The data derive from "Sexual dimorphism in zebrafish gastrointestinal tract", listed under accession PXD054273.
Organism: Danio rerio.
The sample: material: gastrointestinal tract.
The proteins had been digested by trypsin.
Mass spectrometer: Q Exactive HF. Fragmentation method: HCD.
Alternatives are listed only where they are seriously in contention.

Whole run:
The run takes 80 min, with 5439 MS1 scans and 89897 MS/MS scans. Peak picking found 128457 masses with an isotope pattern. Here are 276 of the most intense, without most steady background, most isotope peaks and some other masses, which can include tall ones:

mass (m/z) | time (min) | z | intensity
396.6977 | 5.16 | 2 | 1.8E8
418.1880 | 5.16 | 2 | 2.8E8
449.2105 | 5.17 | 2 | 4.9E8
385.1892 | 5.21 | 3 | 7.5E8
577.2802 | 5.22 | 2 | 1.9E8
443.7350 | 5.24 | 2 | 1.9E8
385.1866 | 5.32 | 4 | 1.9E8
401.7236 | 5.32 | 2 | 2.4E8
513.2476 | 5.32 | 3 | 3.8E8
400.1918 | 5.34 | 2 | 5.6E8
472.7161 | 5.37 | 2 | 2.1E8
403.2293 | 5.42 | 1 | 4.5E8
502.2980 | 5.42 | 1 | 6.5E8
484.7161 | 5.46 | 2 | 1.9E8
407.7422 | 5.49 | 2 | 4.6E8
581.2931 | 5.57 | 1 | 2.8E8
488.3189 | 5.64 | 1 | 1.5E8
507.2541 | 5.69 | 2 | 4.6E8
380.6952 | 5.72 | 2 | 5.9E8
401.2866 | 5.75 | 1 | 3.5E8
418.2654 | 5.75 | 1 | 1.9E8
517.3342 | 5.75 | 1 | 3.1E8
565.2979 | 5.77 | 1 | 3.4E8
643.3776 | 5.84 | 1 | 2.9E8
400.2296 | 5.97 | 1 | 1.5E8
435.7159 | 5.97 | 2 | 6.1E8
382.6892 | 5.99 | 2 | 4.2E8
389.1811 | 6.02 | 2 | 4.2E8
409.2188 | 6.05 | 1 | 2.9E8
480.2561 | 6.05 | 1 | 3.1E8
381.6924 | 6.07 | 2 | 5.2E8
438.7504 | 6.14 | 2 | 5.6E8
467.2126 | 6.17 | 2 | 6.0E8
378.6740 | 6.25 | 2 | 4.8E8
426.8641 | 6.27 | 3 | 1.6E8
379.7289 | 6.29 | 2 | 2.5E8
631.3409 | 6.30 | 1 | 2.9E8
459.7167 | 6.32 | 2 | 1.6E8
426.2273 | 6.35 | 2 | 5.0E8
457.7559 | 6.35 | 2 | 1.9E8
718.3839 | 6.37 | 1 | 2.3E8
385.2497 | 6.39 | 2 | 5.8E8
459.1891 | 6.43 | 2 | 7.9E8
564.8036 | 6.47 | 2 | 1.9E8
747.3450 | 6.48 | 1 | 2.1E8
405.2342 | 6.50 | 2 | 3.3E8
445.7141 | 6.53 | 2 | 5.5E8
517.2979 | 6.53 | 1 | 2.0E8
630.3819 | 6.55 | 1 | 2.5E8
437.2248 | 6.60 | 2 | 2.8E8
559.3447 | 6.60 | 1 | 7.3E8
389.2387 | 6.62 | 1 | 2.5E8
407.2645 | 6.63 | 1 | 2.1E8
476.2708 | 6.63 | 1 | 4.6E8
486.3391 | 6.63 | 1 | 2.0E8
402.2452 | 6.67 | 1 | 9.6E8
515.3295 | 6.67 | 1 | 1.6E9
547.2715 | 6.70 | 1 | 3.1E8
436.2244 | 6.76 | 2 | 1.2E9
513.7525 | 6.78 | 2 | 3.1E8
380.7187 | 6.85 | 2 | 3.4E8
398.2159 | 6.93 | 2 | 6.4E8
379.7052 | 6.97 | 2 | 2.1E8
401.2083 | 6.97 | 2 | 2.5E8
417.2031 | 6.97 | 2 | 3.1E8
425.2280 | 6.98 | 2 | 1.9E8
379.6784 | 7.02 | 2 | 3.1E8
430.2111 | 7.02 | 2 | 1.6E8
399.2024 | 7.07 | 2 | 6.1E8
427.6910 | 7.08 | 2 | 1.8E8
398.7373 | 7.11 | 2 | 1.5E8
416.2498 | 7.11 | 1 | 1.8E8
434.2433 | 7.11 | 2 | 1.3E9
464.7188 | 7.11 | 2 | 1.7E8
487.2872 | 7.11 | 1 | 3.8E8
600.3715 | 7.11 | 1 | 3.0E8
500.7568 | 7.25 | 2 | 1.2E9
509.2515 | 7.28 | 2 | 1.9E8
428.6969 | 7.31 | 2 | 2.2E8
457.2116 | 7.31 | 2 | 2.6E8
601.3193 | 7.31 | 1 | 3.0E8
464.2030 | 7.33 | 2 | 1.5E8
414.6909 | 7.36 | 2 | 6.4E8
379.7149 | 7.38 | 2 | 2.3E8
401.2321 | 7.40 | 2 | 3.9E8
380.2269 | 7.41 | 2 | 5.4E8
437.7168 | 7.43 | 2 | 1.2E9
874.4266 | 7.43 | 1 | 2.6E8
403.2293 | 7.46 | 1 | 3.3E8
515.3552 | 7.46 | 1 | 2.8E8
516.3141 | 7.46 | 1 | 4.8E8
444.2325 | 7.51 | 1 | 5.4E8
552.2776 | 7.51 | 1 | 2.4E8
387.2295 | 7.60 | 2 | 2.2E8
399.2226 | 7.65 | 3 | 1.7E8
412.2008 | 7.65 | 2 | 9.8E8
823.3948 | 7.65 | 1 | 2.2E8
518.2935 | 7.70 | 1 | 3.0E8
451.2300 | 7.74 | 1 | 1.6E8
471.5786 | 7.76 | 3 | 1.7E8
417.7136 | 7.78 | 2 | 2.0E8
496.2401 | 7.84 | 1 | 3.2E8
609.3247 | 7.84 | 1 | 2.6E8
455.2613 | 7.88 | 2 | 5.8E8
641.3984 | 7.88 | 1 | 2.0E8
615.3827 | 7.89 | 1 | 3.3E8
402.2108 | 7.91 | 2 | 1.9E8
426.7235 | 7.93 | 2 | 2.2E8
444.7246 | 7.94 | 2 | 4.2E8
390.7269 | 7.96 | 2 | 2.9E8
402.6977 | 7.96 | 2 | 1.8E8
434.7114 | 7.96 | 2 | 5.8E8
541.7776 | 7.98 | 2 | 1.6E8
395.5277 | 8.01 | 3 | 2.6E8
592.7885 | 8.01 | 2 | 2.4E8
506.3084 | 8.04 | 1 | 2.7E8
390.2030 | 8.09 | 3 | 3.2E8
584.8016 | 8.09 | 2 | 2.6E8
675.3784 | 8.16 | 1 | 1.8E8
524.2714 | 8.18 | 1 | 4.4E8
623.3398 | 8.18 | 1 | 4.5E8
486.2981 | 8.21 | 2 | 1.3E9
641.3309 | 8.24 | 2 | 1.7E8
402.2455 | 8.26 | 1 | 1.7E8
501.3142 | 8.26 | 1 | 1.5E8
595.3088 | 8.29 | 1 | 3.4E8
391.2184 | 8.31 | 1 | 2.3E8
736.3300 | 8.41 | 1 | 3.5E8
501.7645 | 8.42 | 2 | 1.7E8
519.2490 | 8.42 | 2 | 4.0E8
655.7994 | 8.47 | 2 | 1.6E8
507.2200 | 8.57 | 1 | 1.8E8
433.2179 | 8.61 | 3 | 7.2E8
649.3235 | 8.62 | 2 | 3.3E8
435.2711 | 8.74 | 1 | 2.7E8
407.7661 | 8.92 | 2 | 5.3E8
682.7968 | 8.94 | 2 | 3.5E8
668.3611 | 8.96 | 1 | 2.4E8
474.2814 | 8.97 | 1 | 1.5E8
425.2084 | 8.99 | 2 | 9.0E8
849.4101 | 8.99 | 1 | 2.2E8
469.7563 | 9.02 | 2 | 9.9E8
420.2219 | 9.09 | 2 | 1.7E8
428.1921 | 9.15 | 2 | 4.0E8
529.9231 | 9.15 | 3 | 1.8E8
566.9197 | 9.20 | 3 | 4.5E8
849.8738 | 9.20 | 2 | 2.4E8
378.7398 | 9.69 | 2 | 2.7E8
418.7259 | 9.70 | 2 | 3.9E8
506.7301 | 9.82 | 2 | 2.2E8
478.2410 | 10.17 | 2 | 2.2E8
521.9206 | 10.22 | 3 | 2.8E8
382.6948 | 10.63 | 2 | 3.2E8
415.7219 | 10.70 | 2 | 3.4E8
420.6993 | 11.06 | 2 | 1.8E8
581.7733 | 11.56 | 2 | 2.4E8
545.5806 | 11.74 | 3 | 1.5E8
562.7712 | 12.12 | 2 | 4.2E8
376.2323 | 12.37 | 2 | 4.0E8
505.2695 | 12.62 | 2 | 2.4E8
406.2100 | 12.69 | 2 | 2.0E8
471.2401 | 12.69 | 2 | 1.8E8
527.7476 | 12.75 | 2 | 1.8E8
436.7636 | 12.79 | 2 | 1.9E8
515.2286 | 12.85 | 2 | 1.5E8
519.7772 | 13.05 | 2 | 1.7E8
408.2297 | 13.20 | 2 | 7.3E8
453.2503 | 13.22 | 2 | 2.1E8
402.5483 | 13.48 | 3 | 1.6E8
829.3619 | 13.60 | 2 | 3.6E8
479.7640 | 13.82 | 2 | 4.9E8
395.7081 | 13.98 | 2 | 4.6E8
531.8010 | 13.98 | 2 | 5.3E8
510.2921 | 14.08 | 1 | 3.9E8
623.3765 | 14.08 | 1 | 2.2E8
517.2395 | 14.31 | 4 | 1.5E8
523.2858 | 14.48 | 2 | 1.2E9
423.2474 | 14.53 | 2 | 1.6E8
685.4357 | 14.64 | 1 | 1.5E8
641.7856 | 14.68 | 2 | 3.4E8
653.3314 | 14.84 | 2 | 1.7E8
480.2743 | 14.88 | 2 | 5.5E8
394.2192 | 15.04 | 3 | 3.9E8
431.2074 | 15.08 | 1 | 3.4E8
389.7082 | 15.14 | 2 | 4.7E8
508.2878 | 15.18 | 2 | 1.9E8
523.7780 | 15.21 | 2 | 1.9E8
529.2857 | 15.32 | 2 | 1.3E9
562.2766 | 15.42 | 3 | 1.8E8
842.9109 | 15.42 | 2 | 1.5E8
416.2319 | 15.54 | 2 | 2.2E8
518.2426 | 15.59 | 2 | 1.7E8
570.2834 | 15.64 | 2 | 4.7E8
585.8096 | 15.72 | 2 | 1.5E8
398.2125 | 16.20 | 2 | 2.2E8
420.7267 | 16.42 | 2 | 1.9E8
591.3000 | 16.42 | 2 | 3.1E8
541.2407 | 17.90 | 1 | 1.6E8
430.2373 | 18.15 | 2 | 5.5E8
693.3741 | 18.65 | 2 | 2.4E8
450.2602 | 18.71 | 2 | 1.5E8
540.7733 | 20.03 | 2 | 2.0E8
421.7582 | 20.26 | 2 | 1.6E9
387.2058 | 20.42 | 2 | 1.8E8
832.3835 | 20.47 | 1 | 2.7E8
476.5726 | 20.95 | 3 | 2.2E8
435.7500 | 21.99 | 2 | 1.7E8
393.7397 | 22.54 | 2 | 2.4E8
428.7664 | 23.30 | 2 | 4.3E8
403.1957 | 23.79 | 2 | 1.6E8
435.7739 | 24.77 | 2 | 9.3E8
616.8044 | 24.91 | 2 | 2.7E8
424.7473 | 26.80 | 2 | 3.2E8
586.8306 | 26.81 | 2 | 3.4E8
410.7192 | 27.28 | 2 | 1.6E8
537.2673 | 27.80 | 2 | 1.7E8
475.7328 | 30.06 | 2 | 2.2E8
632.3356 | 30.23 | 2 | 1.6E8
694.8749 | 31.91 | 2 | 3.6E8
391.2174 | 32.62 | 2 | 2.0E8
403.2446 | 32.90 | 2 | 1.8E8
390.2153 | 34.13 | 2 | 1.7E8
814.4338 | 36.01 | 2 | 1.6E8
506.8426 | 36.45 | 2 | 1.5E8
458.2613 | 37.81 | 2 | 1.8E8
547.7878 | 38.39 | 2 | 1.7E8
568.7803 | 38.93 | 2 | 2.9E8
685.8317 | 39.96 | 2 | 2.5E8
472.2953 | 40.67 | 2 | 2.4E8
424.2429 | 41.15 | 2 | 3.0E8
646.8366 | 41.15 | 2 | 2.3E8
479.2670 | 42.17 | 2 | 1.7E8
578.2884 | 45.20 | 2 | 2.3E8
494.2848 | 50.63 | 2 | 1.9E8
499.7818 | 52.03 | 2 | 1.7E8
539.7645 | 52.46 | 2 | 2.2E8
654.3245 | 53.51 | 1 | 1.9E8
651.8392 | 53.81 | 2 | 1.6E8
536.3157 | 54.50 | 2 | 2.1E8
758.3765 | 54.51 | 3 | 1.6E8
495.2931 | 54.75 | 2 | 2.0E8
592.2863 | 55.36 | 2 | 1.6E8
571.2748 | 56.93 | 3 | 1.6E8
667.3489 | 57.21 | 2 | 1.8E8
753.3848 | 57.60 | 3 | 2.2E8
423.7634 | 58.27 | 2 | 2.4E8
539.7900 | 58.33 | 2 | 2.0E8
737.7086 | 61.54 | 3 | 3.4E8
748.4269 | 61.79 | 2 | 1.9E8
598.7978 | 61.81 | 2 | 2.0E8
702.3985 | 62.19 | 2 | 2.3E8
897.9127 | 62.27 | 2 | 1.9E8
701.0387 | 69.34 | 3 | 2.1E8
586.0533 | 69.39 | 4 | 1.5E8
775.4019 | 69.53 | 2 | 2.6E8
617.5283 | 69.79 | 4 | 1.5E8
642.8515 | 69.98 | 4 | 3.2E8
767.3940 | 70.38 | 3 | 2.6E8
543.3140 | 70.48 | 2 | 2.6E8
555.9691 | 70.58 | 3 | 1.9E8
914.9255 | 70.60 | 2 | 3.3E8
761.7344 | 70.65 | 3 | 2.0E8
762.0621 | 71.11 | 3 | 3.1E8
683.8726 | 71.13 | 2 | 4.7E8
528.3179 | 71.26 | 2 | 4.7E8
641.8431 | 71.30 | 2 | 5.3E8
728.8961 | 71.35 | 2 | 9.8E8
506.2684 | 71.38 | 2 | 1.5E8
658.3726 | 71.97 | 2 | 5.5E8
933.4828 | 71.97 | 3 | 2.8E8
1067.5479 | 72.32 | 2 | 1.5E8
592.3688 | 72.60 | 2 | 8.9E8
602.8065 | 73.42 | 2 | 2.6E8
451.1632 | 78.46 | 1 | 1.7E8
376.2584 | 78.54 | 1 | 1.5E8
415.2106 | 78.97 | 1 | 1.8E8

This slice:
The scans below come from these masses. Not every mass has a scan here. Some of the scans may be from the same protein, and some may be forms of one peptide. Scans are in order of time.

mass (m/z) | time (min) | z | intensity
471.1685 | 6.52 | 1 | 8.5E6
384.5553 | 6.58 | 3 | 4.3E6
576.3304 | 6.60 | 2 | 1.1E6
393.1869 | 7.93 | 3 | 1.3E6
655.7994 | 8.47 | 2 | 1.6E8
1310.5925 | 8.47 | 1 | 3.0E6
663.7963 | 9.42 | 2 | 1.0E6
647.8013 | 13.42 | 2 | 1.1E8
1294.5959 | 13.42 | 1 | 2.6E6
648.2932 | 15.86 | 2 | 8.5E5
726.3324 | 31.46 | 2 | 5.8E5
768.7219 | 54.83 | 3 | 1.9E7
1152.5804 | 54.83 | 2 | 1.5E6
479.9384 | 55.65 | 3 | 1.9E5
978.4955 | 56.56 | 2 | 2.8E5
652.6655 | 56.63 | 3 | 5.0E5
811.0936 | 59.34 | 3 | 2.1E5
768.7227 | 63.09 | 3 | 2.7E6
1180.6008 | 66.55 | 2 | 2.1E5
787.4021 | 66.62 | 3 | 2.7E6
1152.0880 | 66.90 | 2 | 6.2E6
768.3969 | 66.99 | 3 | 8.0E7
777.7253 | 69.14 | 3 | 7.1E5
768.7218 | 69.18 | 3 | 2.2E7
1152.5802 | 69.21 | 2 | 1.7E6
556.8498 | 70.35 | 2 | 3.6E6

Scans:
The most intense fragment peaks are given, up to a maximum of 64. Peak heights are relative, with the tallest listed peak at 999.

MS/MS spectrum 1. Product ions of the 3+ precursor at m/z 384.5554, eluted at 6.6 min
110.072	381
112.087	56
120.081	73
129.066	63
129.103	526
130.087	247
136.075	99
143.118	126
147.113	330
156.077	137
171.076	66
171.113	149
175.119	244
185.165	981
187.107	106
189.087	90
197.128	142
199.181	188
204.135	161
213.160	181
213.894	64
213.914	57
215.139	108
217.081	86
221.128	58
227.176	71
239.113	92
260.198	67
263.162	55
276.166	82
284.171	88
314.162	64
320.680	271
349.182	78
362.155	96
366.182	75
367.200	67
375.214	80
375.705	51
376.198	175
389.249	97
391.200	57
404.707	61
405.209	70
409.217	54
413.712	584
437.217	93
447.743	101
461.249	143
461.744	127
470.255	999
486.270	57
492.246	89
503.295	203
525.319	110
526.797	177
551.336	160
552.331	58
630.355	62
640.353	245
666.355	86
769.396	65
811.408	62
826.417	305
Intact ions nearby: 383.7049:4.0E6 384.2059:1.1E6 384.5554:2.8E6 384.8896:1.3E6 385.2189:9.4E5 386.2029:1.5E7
Rank 1: VILGEHNK[+57.0215]GK (prob. 90%)
Identified fragments:
147.113 y1 +K
204.135 y2 +G
389.249 y3 +K[+57.0215]
503.295 y4 +N
640.353 y5 +H
320.680 y5++
769.396 y6 +E
826.417 y7 +G
413.712 y7++
470.255 y8++ +L
526.797 y9++ +I
213.160 b2 +VI
129.103 y1-H2O
130.087 y1-NH3
187.107 y2-NH3
486.270 y4-NH3
376.198 y6-H2O++
404.707 y7-H2O++
461.249 y8-H2O++
461.744 y8-NH3++
185.165 a2
143.118 int(LG-CO)
171.113 int(LG)
199.181 int(IL-CO)
227.176 int(IL)
437.217 int(LGEH)
110.072 immonium H

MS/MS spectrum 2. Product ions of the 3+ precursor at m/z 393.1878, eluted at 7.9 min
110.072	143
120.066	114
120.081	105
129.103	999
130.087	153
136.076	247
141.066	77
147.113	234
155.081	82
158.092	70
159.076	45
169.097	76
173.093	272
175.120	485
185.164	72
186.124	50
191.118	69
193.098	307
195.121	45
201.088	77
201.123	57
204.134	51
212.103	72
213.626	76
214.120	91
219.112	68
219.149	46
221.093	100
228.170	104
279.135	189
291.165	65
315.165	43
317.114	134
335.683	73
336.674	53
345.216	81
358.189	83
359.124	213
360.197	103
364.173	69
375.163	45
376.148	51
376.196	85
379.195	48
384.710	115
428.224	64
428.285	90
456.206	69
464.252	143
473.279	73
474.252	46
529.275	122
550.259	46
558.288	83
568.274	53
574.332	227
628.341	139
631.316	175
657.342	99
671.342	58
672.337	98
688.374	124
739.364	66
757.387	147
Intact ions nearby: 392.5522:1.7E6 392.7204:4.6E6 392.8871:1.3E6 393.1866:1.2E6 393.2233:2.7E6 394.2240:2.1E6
Rank 1: AEGYEVTHSGK (prob. 99%)
Identified fragments:
147.113 y1 +K
204.134 y2 +G
291.165 y3 +S
428.224 y4 +H
529.275 y5 +T
628.341 y6 +V
757.387 y7 +E
379.195 y7++
201.088 b2 +AE
129.103 y1-H2O
130.087 y1-NH3
186.124 y2-H2O
739.364 y7-H2O
173.093 a2
110.072 immonium H
136.076 immonium Y

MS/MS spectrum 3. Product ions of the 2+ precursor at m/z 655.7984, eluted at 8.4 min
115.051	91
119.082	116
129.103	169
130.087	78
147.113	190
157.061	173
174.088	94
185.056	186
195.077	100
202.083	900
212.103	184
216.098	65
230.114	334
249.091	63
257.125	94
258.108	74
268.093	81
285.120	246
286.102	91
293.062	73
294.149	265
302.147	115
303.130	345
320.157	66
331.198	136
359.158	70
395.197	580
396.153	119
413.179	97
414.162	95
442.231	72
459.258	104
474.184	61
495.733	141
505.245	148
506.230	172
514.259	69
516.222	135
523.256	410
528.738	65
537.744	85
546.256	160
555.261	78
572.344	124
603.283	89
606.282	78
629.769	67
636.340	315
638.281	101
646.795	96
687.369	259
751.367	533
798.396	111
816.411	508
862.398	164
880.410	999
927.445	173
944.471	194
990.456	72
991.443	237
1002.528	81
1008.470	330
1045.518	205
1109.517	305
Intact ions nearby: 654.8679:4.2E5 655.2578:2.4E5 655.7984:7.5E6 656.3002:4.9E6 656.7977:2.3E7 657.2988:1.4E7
Rank 1: SNTQEDIQTM[+15.9949]K (prob. 99%)
Identified fragments:
147.113 y1 +K
294.149 y2 +M[+15.9949]
395.197 y3 +T
523.256 y4 +Q
636.340 y5 +I
751.367 y6 +D
880.410 y7 +E
1008.470 y8 +Q
1109.517 y9 +T
555.261 y9++
202.083 b2 +SN
303.130 b3 +T
129.103 y1-H2O
130.087 y1-NH3
331.198 y3-CH4SO
459.258 y4-CH4SO
505.245 y4-H2O
506.230 y4-NH3
572.344 y5-CH4SO
687.369 y6-CH4SO
816.411 y7-CH4SO
862.398 y7-H2O
944.471 y8-CH4SO
990.456 y8-H2O
991.443 y8-NH3
495.733 y8-H2O++
1045.518 y9-CH4SO
546.256 y9-H2O++
603.283 y10-H2O++
185.056 b2-NH3
285.120 b3-H2O
286.102 b3-NH3
413.179 b4-H2O
414.162 b4-NH3
174.088 a2
646.795 precursor-H2O++
212.103 int(TQ-H2O)
216.098 int(NT)
230.114 int(TQ)
249.091 int(TM[+15.9949])
258.108 int(QE)
359.158 int(TQE)
474.184 int(TQED)

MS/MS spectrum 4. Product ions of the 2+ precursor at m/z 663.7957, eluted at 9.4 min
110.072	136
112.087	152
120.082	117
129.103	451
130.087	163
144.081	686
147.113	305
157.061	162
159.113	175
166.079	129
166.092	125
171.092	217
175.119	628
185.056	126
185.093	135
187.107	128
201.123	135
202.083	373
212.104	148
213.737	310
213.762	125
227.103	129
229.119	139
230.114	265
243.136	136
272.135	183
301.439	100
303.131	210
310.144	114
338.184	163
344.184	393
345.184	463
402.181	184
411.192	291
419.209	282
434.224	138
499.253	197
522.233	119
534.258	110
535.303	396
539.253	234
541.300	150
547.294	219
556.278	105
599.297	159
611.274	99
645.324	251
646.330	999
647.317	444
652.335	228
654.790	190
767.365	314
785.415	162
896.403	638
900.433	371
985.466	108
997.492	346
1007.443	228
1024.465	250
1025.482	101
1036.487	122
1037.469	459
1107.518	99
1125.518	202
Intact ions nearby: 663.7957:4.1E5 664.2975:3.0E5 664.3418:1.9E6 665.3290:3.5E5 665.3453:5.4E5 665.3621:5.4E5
Against scan 3, this peptide measures about 15.99 Da heavier. Shared peaks include scan 3's b2, b3 and y1. Moved by the same mass: scan 3's y2 to 310.144, y3 to 411.192, y4 to 539.253, y5 to 652.335, y6 to 767.365.
Rank 1: SNTQEDIQTM[+31.9898]K (prob. 90%)
Identified fragments:
147.113 y1 +K
310.144 y2 +M[+31.9898]
411.192 y3 +T
539.253 y4 +Q
652.335 y5 +I
767.365 y6 +D
896.403 y7 +E
1024.465 y8 +Q
1125.518 y9 +T
202.083 b2 +SN
303.131 b3 +T
129.103 y1-H2O
130.087 y1-NH3
1007.443 y8-NH3
611.274 y10-H2O++
185.056 b2-NH3
654.790 precursor-H2O++

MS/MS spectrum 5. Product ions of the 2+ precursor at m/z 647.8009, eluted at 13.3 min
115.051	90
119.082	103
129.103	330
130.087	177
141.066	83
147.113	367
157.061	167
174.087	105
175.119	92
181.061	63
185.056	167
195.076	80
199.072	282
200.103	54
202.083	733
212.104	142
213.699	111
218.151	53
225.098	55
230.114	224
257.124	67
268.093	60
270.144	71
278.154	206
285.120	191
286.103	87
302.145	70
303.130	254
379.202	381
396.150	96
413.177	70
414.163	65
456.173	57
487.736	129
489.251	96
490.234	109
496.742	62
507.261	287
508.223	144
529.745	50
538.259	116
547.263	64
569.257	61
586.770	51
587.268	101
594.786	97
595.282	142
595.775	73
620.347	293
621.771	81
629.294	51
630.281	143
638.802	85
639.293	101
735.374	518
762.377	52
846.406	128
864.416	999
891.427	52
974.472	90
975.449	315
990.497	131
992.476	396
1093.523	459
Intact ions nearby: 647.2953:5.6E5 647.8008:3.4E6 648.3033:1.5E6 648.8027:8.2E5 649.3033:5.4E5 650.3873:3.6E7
Against scan 3, the neutral mass is about 16.00 Da lighter. Recurring here: scan 3's b2, b3 and y1. Moved by the same mass: that scan's y2 to 278.154, y3 to 379.202, y4 to 507.261, y5 to 620.347, y6 to 735.374.
Rank 1: SNTQEDIQTMK (prob. 99%)
Identified fragments:
147.113 y1 +K
278.154 y2 +M
379.202 y3 +T
507.261 y4 +Q
620.347 y5 +I
735.374 y6 +D
864.416 y7 +E
992.476 y8 +Q
496.742 y8++
1093.523 y9 +T
547.263 y9++
202.083 b2 +SN
303.130 b3 +T
129.103 y1-H2O
130.087 y1-NH3
489.251 y4-H2O
490.234 y4-NH3
846.406 y7-H2O
974.472 y8-H2O
975.449 y8-NH3
487.736 y8-H2O++
538.259 y9-H2O++
595.282 y10-H2O++
595.775 y10-NH3++
185.056 b2-NH3
285.120 b3-H2O
286.103 b3-NH3
413.177 b4-H2O
414.163 b4-NH3
174.087 a2
638.802 precursor-H2O++
639.293 precursor-NH3++
212.104 int(TQ-H2O)
230.114 int(TQ)

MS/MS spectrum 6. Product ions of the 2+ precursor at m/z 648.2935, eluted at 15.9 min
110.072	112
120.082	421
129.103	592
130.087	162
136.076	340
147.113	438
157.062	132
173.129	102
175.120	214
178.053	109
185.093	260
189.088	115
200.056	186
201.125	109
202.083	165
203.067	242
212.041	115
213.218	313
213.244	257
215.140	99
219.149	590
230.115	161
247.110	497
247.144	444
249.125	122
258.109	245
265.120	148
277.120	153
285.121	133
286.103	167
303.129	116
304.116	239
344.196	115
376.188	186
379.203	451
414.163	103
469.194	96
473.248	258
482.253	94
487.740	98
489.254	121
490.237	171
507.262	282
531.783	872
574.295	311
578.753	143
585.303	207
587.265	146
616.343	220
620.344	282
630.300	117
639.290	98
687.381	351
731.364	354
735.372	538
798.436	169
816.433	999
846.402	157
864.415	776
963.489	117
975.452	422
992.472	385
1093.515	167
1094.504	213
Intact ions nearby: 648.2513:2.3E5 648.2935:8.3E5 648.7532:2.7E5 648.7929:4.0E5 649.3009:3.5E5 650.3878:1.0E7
Compared with scan 5, the neutral mass is about 0.99 Da heavier. Recurring here: scan 5's y1, y3, y4, y5, y6, y7, y8 and y9. Shifted by that mass: that scan's b2 to 203.067, b3 to 304.116.
Rank 1: SN[+0.9840]TQEDIQTMK (prob. 90%)
Identified fragments:
147.113 y1 +K
379.203 y3 +TM
507.262 y4 +Q
620.344 y5 +I
735.372 y6 +D
864.415 y7 +E
992.472 y8 +Q
1093.515 y9 +T
203.067 b2 +SN[+0.9840]
304.116 b3 +T
129.103 y1-H2O
130.087 y1-NH3
489.254 y4-H2O
490.237 y4-NH3
846.402 y7-H2O
975.452 y8-NH3
487.740 y8-H2O++
286.103 b3-H2O
414.163 b4-H2O
639.290 precursor-H2O++

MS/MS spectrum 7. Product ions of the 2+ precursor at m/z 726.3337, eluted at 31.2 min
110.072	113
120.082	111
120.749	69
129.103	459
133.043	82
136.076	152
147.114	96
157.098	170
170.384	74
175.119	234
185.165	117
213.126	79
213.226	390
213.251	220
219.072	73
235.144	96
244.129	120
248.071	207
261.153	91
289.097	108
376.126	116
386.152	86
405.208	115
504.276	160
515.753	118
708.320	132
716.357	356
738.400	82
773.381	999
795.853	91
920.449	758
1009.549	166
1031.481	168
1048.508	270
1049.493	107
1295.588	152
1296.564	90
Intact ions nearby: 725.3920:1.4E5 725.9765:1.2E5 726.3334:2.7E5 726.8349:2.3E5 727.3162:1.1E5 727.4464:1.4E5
Rank 1: GVSC[+57.0215]QFGPDVTER (prob. 99%)
Identified fragments:
175.119 y1 +R
405.208 y3 +TE
504.276 y4 +V
716.357 y6 +PD
773.381 y7 +G
920.449 y8 +F
1048.508 y9 +Q
1295.588 y11 +SC[+57.0215]
157.098 b2 +GV
244.129 b3 +S
1031.481 y9-NH3
515.753 y9-H2O++
386.152 b4-H2O
129.103 a2
248.071 int(SC[+57.0215])
289.097 int(C[+57.0215]Q)
376.126 int(SC[+57.0215]Q)
120.082 immonium F
133.043 immonium C(cam)

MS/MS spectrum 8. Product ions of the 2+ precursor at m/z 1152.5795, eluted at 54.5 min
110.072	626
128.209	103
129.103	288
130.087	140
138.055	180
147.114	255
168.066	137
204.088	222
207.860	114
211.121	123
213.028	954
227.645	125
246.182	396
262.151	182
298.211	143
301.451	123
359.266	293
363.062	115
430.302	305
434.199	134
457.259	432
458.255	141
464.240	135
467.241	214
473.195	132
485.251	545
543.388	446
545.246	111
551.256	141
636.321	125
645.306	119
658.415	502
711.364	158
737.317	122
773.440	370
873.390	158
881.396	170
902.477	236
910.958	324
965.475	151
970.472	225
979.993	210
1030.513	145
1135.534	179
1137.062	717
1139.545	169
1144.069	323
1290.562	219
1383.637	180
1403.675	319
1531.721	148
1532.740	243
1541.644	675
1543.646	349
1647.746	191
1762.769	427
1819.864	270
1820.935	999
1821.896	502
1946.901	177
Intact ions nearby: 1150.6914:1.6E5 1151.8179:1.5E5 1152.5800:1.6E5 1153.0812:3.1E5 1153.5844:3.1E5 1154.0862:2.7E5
Rank 1: VFTHPQYNSNTIEN[+0.9840]DIALVK (prob. 99%)
Identified fragments:
147.114 y1 +K
246.182 y2 +V
359.266 y3 +L
430.302 y4 +A
543.388 y5 +I
658.415 y6 +D
773.440 y7 +N[+0.9840]
902.477 y8 +E
485.251 b4
645.306 b11++
1531.721 b13 +IE
881.396 b15++ +N[+0.9840]D
129.103 y1-H2O
130.087 y1-NH3
970.472 y17-NH3++
467.241 b4-H2O
457.259 a4
1144.069 precursor-NH3++
298.211 int(IAL)
110.072 immonium H

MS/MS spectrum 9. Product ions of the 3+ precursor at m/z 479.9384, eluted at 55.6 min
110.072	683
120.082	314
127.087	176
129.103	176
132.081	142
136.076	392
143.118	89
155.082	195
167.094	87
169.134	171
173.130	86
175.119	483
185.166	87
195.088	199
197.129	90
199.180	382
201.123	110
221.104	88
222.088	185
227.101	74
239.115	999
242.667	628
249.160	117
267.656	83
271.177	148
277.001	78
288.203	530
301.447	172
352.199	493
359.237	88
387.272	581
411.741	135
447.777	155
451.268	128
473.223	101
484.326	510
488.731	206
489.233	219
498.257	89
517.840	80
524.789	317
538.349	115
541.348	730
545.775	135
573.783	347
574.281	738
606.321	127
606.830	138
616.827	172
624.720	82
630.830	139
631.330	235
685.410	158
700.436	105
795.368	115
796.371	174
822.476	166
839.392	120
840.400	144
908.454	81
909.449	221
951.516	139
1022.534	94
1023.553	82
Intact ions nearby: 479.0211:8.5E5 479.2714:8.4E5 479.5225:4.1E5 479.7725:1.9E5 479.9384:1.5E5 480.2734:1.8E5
Rank 1: LLYPEHFHLLR (prob. 99%)
Identified fragments:
175.119 y1 +R
288.203 y2 +L
538.349 y4 +HL
685.410 y5 +F
822.476 y6 +H
411.741 y6++
951.516 y7 +E
524.789 y8++ +P
606.321 y9++ +Y
271.177 y2-NH3
199.180 a2
110.072 immonium H
120.082 immonium F
136.076 immonium Y
Likely co-fragmented peptide: THIVGSDEHLGILGPVIR [z=4] - b2 239.115, b3 352.199, y3 387.272, b4 451.268, y4 484.326, y5 541.348, b8 839.392

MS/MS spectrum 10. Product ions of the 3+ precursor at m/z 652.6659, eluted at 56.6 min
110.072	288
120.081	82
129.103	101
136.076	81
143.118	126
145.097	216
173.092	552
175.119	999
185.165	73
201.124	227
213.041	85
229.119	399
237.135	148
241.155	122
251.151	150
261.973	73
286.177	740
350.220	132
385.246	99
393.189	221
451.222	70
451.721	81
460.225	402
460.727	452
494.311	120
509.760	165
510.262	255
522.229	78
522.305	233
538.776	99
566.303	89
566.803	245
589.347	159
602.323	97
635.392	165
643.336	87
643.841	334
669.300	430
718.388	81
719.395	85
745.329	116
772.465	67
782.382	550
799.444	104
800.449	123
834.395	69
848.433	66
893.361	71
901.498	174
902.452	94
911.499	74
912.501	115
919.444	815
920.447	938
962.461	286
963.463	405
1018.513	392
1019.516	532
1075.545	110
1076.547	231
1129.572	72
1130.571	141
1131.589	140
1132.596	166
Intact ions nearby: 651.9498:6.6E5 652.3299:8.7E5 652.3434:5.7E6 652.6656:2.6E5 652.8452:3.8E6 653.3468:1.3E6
Rank 1: HPQYNSNTIENDIALVK (prob. 60%)
Identified fragments:
772.465 y7
901.498 y8 +E
129.103 y1-H2O
110.072 immonium H
136.076 immonium Y

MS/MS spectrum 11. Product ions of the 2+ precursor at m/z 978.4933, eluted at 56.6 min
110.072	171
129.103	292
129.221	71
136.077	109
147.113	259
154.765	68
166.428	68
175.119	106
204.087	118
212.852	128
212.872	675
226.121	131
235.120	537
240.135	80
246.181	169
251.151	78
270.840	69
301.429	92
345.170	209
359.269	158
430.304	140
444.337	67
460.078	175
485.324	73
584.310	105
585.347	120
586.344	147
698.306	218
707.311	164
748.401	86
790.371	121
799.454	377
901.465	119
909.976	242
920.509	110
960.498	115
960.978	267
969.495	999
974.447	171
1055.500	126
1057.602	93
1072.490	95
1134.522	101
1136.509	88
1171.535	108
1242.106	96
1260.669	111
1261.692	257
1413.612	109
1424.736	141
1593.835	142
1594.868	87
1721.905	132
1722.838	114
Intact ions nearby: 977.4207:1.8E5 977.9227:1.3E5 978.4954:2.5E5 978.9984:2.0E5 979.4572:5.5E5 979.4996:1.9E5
Compared with scan 8, the neutral mass is about 348.17 Da lighter. The peaks in common include scan 8's y1, y2, y3 and y4. Shifted by that mass, divided by the ion's charge: scan 8's b15++ to 707.311 (b12++ here).
Rank 1: HPQYNSNTIENDIALVK (prob. 99%)
Identified fragments:
147.113 y1 +K
246.181 y2 +V
359.269 y3 +L
430.304 y4 +A
1593.835 y14
1721.905 y15 +Q
909.976 y16++ +P
235.120 b2 +HP
1055.500 b9
1413.612 b12 +END
707.311 b12++
129.103 y1-H2O
901.465 y16-NH3++
345.170 b3-H2O
698.306 b12-H2O++
790.371 b14-H2O++
969.495 precursor-H2O++
226.121 int(PQ)
110.072 immonium H
136.077 immonium Y

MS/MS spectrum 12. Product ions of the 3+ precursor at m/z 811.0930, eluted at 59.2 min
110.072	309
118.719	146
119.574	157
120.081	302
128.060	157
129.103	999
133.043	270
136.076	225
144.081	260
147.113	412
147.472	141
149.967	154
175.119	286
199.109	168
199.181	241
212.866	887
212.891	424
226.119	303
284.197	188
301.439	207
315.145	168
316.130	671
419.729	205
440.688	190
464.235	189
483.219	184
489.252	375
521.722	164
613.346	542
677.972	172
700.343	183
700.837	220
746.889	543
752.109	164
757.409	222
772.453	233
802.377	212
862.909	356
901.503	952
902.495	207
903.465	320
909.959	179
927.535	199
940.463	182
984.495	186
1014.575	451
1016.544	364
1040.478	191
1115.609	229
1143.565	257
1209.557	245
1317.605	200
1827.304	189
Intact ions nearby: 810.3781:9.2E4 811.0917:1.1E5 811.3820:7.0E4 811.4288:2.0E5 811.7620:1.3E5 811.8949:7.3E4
Rank 1: KVFTHPQYNSNTIENDIALVK (prob. 90%)
Identified fragments:
147.113 y1 +K
772.453 y7
901.503 y8 +E
1014.575 y9 +I
1115.609 y10 +T
909.959 y16++
613.346 b5
419.729 b7++ +PQ
129.103 y1-H2O
1143.565 y20-NH3++
984.495 b8-NH3
700.343 b12-H2O++
700.837 b12-NH3++
284.197 int(ALV)
110.072 immonium H
120.081 immonium F
136.076 immonium Y

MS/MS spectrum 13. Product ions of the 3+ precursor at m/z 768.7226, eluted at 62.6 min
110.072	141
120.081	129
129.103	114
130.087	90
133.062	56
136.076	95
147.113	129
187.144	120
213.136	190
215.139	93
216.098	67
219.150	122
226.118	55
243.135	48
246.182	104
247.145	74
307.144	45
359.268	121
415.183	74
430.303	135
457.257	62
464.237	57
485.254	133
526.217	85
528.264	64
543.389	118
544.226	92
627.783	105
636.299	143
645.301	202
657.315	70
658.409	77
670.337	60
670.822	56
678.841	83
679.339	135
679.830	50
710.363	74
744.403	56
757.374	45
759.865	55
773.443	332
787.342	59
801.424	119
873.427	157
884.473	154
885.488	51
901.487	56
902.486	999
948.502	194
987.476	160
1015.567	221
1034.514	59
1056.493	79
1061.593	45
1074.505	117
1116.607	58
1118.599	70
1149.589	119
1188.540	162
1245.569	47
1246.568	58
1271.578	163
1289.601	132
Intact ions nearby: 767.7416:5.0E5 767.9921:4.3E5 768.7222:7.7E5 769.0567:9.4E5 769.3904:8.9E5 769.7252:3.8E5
Same neutral mass as scan 8, at another charge, but 8 min later. Recurring here: scan 8's y1, y2, y3, y4, y5, y6, y7 and y8.
Rank 1: VFTHPQYNSNTIEN[+0.9840]DIALVK (prob. 99%)
Identified fragments:
147.113 y1 +K
246.182 y2 +V
359.268 y3 +L
430.303 y4 +A
543.389 y5 +I
658.409 y6 +D
773.443 y7 +N[+0.9840]
902.486 y8 +E
1015.567 y9 +I
1116.607 y10 +T
247.145 b2 +VF
485.254 b4 +TH
710.363 b6 +PQ
873.427 b7 +Y
987.476 b8 +N
1074.505 b9 +S
1188.540 b10 +N
1289.601 b11 +T
645.301 b11++
129.103 y1-H2O
130.087 y1-NH3
884.473 y8-H2O
1056.493 b9-H2O
1271.578 b11-H2O
636.299 b11-H2O++
219.150 a2
457.257 a4
187.144 int(TI-CO)
215.139 int(TI)
216.098 int(NT)
226.118 int(PQ)
243.135 int(IE)
415.183 int(N[+0.9840]DIA)
110.072 immonium H
120.081 immonium F
136.076 immonium Y

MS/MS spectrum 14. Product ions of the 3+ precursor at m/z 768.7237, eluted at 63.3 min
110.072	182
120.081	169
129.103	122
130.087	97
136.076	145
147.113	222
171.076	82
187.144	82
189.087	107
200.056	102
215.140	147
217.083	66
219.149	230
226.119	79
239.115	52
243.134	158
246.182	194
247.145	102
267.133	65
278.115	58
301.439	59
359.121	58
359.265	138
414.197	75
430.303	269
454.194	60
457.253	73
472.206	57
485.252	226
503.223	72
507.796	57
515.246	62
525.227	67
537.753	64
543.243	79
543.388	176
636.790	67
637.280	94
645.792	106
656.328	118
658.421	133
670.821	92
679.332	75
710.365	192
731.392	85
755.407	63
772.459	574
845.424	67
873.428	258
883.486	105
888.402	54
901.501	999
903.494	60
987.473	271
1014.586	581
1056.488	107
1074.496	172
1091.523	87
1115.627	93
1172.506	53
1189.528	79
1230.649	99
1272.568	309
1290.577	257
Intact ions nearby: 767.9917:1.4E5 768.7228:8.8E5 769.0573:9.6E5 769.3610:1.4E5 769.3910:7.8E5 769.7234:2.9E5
The same precursor as scan 13. A modification may sit on another residue here, which would move the fragments between the two sites. Recurring here: scan 13's b8, b9, y1, y2, y3, y4, y5 and y6.
Rank 1: VFTHPQYNSN[+0.9840]TIENDIALVK (prob. 99%)
Identified fragments:
147.113 y1 +K
246.182 y2 +V
359.265 y3 +L
430.303 y4 +A
543.388 y5 +I
658.421 y6 +D
772.459 y7 +N
901.501 y8 +E
1014.586 y9 +I
507.796 y9++
1115.627 y10 +T
1230.649 y11 +N[+0.9840]
247.145 b2 +VF
485.252 b4 +TH
710.365 b6 +PQ
873.428 b7 +Y
987.473 b8 +N
1074.496 b9 +S
537.753 b9++
1189.528 b10 +N[+0.9840]
1290.577 b11 +T
645.792 b11++
129.103 y1-H2O
130.087 y1-NH3
883.486 y8-H2O
1056.488 b9-H2O
1172.506 b10-NH3
1272.568 b11-H2O
636.790 b11-H2O++
637.280 b11-NH3++
219.149 a2
457.253 a4
187.144 int(TI-CO)
189.087 int(N[+0.9840]T-CO)
215.140 int(TI)
217.083 int(N[+0.9840]T)
226.119 int(PQ)
239.115 int(TH)
243.134 int(IE)
278.115 int(YN)
359.121 int(END)
414.197 int(NDIA)
472.206 int(IEND)
503.223 int(PQYN)
110.072 immonium H
120.081 immonium F
136.076 immonium Y

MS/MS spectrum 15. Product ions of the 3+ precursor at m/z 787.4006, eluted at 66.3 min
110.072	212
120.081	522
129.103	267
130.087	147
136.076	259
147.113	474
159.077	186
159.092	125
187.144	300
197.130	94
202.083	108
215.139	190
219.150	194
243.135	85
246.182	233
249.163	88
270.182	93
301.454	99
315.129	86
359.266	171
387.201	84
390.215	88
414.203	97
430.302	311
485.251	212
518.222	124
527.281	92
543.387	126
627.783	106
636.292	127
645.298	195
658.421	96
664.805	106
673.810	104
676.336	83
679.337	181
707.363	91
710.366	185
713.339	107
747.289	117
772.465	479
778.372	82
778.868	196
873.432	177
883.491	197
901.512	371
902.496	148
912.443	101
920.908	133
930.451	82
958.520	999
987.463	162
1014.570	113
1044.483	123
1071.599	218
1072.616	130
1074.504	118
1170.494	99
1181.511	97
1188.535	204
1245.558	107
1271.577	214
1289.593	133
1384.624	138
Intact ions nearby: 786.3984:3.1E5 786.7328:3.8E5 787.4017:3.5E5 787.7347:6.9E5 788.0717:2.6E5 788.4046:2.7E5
Rank 1: unidentified

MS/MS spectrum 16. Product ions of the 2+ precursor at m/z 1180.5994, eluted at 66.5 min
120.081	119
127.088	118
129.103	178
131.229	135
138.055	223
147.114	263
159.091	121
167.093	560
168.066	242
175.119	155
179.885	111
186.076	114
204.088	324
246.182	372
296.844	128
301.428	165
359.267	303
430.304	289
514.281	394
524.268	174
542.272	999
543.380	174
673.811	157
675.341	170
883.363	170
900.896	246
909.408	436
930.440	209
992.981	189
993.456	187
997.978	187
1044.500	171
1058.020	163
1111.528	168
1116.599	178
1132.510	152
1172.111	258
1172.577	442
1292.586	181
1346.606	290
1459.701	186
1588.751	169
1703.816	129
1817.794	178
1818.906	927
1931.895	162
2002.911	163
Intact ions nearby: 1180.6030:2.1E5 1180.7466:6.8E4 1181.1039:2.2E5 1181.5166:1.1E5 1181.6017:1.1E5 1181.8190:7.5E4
Compared with scan 14, the neutral mass is about 56.03 Da heavier. Shared peaks include that scan's y1, y2, y3, y4 and y5. Moved by the same mass, divided by the ion's charge: that scan's b11 to 1346.606, b11++ to 673.811.
Rank 1: VFTH[+57.0215]PQYNSNTIENDIALVK (prob. 70%)
Identified fragments:
147.114 y1 +K
246.182 y2 +V
359.267 y3 +L
430.304 y4 +A
543.380 y5 +I
1818.906 y16
542.272 b4
930.440 b7 +PQY
1044.500 b8 +N
1346.606 b11 +SNT
673.811 b11++
1459.701 b12 +I
1588.751 b13 +E
1817.794 b15 +ND
909.408 b15++
1058.020 b18++ +IAL
129.103 y1-H2O
524.268 b4-H2O
900.896 b15-NH3++
514.281 a4
120.081 immonium F

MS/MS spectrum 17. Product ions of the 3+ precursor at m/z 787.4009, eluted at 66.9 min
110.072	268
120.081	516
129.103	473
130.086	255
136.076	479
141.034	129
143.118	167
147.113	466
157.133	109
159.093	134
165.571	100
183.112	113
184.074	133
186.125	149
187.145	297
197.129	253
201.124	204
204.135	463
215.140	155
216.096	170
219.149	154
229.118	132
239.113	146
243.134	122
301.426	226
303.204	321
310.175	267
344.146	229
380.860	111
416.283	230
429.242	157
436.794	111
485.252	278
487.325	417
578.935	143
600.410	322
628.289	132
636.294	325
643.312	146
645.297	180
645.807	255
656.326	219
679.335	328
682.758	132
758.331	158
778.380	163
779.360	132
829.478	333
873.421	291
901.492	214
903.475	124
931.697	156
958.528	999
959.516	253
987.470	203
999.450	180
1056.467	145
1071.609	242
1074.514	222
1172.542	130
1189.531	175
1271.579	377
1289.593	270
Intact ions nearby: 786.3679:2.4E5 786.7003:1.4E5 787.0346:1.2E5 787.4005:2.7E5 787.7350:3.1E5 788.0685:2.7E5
Rank 1: unassigned

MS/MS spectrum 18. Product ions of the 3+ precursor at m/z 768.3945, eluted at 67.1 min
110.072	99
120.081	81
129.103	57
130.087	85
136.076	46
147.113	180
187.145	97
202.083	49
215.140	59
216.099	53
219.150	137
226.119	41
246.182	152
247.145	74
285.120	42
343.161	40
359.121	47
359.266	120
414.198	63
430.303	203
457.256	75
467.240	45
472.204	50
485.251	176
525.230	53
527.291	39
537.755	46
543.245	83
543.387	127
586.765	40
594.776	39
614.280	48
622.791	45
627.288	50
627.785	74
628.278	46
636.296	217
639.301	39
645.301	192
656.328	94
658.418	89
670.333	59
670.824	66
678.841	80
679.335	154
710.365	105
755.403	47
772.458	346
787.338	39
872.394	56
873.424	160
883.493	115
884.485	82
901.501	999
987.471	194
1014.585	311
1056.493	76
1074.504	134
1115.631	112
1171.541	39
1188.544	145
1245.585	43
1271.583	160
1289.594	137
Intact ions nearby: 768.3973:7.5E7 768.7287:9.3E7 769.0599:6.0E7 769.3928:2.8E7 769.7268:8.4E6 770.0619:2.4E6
Compared with scan 8, the neutral mass is about 0.98 Da lighter. The peaks in common include that scan's b4, b11++, y1, y2, y3, y4, y5 and y6. Shifted by that mass: scan 8's y7 to 772.458, y8 to 901.501.
Rank 1: VFTHPQYNSNTIENDIALVK (prob. 99%)
Identified fragments:
147.113 y1 +K
246.182 y2 +V
359.266 y3 +L
430.303 y4 +A
543.387 y5 +I
658.418 y6 +D
772.458 y7 +N
901.501 y8 +E
1014.585 y9 +I
1115.631 y10 +T
247.145 b2 +VF
485.251 b4 +TH
710.365 b6 +PQ
873.424 b7 +Y
987.471 b8 +N
1074.504 b9 +S
537.755 b9++
1188.544 b10 +N
594.776 b10++
1289.594 b11 +T
645.301 b11++
129.103 y1-H2O
130.087 y1-NH3
883.493 y8-H2O
467.240 b4-H2O
1056.493 b9-H2O
1271.583 b11-H2O
636.296 b11-H2O++
872.394 b15-NH3++
219.150 a2
457.256 a4
187.145 int(TI-CO)
202.083 int(NS)
215.140 int(TI)
216.099 int(NT)
226.119 int(PQ)
343.161 int(NDI)
359.121 int(END)
414.198 int(NDIA)
472.204 int(IEND)
110.072 immonium H
120.081 immonium F
136.076 immonium Y

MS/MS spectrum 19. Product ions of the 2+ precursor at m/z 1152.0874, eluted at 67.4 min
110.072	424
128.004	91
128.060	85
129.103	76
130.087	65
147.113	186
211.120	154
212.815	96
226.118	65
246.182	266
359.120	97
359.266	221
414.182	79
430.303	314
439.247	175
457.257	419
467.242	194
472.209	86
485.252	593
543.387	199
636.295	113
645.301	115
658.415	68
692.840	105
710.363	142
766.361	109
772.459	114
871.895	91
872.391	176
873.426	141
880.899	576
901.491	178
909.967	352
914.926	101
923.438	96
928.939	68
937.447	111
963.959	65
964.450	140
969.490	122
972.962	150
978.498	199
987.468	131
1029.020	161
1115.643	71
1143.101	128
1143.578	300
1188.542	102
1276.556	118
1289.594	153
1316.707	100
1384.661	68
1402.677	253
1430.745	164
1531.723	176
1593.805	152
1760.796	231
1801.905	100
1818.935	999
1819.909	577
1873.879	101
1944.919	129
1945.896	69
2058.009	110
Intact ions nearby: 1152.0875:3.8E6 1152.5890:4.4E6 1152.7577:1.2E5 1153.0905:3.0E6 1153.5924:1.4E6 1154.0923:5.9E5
The same neutral mass as scan 18, at another charge and at about the same time. The peaks in common include scan 18's y1, y2, y3, y4, y5, y6, y7 and y10.
Rank 1: VFTHPQYNSNTIENDIALVK (prob. 99%)
Identified fragments:
147.113 y1 +K
246.182 y2 +V
359.266 y3 +L
430.303 y4 +A
543.387 y5 +I
658.415 y6 +D
772.459 y7 +N
1115.643 y10 +TIE
1316.707 y12 +SN
1430.745 y13 +N
1593.805 y14 +Y
1818.935 y16 +PQ
909.967 y16++
978.498 y17++ +H
1029.020 y18++ +T
485.252 b4
710.363 b6 +PQ
873.426 b7 +Y
987.468 b8 +N
1188.542 b10 +SN
1289.594 b11 +T
645.301 b11++
1402.677 b12 +I
1531.723 b13 +E
766.361 b13++
1760.796 b15 +ND
880.899 b15++
1873.879 b16 +I
937.447 b16++
1944.919 b17 +A
972.962 b17++
2058.009 b18 +L
129.103 y1-H2O
130.087 y1-NH3
1801.905 y16-NH3
969.490 y17-H2O++
467.242 b4-H2O
636.295 b11-H2O++
1384.661 b12-H2O
692.840 b12-H2O++
871.895 b15-H2O++
872.391 b15-NH3++
963.959 b17-H2O++
964.450 b17-NH3++
457.257 a4
1143.578 precursor-NH3++
226.118 int(PQ)
359.120 int(END)
110.072 immonium H

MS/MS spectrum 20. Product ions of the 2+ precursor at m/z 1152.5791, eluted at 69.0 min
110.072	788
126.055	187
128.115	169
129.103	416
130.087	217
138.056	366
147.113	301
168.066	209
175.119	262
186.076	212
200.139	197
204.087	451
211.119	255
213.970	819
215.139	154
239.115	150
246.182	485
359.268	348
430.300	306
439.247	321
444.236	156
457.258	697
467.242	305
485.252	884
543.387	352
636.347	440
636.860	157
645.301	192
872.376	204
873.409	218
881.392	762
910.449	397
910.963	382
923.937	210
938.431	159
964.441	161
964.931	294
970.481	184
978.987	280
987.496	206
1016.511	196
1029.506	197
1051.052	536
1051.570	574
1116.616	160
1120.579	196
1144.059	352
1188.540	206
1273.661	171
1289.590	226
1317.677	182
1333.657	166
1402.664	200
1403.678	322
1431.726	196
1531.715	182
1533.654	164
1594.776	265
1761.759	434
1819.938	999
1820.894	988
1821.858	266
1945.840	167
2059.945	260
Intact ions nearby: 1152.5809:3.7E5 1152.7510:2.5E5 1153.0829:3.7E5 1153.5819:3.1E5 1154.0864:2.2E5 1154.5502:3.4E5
The same precursor as scan 8, but 15 min later. Shared peaks include scan 8's b11++, b13, b15++, y1, y2, y3, y4 and y5.
Rank 1: VFTHPQYNSNTIEN[+0.9840]DIALVK (prob. 90%)
Identified fragments:
147.113 y1 +K
246.182 y2 +V
359.268 y3 +L
430.300 y4 +A
543.387 y5 +I
1116.616 y10
1317.677 y12 +SN
1431.726 y13 +N
1594.776 y14 +Y
1819.938 y16 +PQ
910.449 y16++
978.987 y17++ +H
1029.506 y18++ +T
485.252 b4
873.409 b7 +PQY
1188.540 b10 +NSN
1289.590 b11 +T
645.301 b11++
1402.664 b12 +I
1531.715 b13 +E
1761.759 b15 +N[+0.9840]D
881.392 b15++
129.103 y1-H2O
130.087 y1-NH3
970.481 y17-NH3++
467.242 b4-H2O
872.376 b15-H2O++
964.441 b17-H2O++
964.931 b17-NH3++
457.258 a4
1144.059 precursor-NH3++
211.119 int(TH-CO)
215.139 int(TI)
239.115 int(TH)
110.072 immonium H
1403.678 b12 iso1

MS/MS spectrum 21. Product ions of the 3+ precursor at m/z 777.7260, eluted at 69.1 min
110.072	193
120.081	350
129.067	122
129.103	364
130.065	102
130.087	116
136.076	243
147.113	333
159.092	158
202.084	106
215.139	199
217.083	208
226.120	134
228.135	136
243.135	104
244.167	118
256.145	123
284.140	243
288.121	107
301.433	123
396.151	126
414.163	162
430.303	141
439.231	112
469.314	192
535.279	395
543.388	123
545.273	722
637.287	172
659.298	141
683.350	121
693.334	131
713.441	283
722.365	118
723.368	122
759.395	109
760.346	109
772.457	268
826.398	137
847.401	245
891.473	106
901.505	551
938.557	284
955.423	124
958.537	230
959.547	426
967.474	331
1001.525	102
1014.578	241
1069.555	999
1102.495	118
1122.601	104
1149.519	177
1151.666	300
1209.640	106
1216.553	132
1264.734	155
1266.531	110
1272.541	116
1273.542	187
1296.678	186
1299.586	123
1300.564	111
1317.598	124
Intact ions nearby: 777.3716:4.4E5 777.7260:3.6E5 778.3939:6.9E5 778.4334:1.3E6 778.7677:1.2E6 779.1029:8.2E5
Rank 1: VFTHPQYNS[+27.9949]NTIENDIALVK (prob. 20%); [+27.9949]-VFTHPQYNSNTIENDIALVK (prob. 10%)
The peaks do not settle the modification site.
Identified fragments under the best match:
147.113 y1 +K
430.303 y4 +ALV
543.388 y5 +I
772.457 y7 +ND
901.505 y8 +E
1014.578 y9 +I
1102.495 b9
1317.598 b11 +NT
659.298 b11++
129.103 y1-H2O
130.087 y1-NH3
693.334 b6-NH3
1299.586 b11-H2O
1300.564 b11-NH3
110.072 immonium H
120.081 immonium F
136.076 immonium Y

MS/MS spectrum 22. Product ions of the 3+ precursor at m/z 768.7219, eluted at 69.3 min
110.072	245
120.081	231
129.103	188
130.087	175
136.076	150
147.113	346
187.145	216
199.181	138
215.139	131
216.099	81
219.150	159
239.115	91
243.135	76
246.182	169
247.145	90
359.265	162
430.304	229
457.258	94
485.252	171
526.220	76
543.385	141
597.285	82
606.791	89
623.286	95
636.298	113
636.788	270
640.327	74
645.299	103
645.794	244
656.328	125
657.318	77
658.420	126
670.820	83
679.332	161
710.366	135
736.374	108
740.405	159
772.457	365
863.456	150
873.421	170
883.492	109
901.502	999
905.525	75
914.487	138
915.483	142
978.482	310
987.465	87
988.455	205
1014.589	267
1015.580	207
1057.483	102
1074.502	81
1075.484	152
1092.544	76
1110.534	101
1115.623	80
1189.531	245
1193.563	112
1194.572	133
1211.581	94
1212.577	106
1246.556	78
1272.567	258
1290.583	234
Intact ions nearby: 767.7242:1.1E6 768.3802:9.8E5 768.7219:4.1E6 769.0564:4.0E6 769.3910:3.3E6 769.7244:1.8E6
The same neutral mass as scan 20, in a different charge state and at about the same time. A modification may sit on another residue here, which would move the fragments between the two sites. Shared peaks include that scan's b4, b7, y1, y2, y3, y4 and y5.
Rank 1: VFTHPQYN[+0.9840]SNTIENDIALVK (prob. 75%); VFTHPQYNSN[+0.9840]TIENDIALVK (prob. 20%)
The peaks do not settle the modification site.
Identified fragments under the best match:
147.113 y1 +K
246.182 y2 +V
359.265 y3 +L
430.304 y4 +A
543.385 y5 +I
658.420 y6 +D
772.457 y7 +N
901.502 y8 +E
1014.589 y9 +I
1115.623 y10 +T
247.145 b2 +VF
485.252 b4 +TH
710.366 b6 +PQ
873.421 b7 +Y
988.455 b8 +N[+0.9840]
1075.484 b9 +S
1189.531 b10 +N
1290.583 b11 +T
645.794 b11++
129.103 y1-H2O
130.087 y1-NH3
883.492 y8-H2O
1057.483 b9-H2O
1272.567 b11-H2O
636.788 b11-H2O++
219.150 a2
457.258 a4
187.145 int(TI-CO)
215.139 int(TI)
216.099 int(NT)
239.115 int(TH)
243.135 int(IE)
110.072 immonium H
120.081 immonium F
136.076 immonium Y

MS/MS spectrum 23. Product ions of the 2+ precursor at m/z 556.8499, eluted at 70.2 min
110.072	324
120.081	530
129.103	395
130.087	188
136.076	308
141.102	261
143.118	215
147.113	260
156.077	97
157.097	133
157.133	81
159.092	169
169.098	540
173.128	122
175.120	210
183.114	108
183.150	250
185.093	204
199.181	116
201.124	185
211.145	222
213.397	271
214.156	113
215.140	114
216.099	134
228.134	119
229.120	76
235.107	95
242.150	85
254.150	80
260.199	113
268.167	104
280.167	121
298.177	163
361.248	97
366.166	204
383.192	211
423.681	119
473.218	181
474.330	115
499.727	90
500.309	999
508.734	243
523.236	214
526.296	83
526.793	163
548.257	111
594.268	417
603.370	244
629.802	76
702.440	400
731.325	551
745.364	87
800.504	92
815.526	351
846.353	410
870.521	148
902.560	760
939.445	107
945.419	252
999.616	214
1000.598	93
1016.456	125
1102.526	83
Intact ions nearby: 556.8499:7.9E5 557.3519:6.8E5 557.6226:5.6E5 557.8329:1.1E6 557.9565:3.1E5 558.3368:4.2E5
Rank 1: LPSLVEITLK (prob. 99%)
Identified fragments:
147.113 y1 +K
260.199 y2 +L
361.248 y3 +T
474.330 y4 +I
603.370 y5 +E
702.440 y6 +V
815.526 y7 +L
902.560 y8 +S
999.616 y9 +P
500.309 y9++
211.145 b2 +LP
298.177 b3 +S
129.103 y1-H2O
130.087 y1-NH3
280.167 b3-H2O
183.150 a2

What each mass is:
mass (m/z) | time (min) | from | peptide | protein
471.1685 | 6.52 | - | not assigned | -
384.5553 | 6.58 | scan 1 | VILGEHNK[+57.0215]GK | ctrb.3
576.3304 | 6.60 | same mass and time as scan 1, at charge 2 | VILGEHNK[+57.0215]GK | ctrb.3
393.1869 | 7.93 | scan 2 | AEGYEVTHSGK | ppp5c
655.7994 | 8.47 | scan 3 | SNTQEDIQTM[+15.9949]K | ctrb.3
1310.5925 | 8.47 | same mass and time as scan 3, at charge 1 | SNTQEDIQTM[+15.9949]K | ctrb.3
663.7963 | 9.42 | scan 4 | SNTQEDIQTM[+31.9898]K | ctrb.3
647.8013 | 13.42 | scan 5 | SNTQEDIQTMK | ctrb.3
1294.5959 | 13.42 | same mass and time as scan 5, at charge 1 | SNTQEDIQTMK | ctrb.3
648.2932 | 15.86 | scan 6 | SN[+0.9840]TQEDIQTMK | ctrb.3
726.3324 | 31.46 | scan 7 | GVSC[+57.0215]QFGPDVTER | ppp5c
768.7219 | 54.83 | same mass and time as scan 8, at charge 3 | VFTHPQYNSNTIEN[+0.9840]DIALVK | ctrb.3
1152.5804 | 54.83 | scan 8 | VFTHPQYNSNTIEN[+0.9840]DIALVK | ctrb.3
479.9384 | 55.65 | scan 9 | LLYPEHFHLLR | ppp5c
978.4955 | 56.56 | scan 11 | HPQYNSNTIENDIALVK | ctrb.3
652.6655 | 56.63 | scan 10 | HPQYNSNTIENDIALVK (uncertain) | ctrb.3, if the peptide is right
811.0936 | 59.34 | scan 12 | KVFTHPQYNSNTIENDIALVK | ctrb.3
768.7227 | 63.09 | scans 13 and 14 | VFTHPQYNSN[+0.9840]TIENDIALVK | ctrb.3
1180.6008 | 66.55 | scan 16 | VFTH[+57.0215]PQYNSNTIENDIALVK (uncertain) | ctrb.3, if the peptide is right
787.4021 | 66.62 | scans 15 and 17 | not assigned | -
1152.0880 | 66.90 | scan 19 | VFTHPQYNSNTIENDIALVK | ctrb.3
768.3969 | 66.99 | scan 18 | VFTHPQYNSNTIENDIALVK | ctrb.3
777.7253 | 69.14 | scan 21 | VFTHPQYNS[+27.9949]NTIENDIALVK (only a guess) | ctrb.3, if the peptide is right
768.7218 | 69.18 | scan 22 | VFTHPQYN[+0.9840]SNTIENDIALVK (site uncertain) | ctrb.3
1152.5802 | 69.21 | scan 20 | VFTHPQYNSNTIEN[+0.9840]DIALVK | ctrb.3
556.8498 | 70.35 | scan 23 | LPSLVEITLK | ppp5c

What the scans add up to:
- Scans 1, 3, 4, 5, 6, 8, 11, 12, 13, 14, 18, 19, 20 and 22: 5 peptides of chymotrypsin (ctrb.3, Q561U4). These scans cover residues 84-104 and 107-127 of its 265 residues. Scans 10, 16 and 21 may belong here too.
- Scans 2, 7, 9 and 23: 4 peptides of Serine/threonine-protein phosphatase (ppp5c, F6NMN3). These scans cover residues 213-222, 281-291, 391-403 and 421-431 of its 489 residues.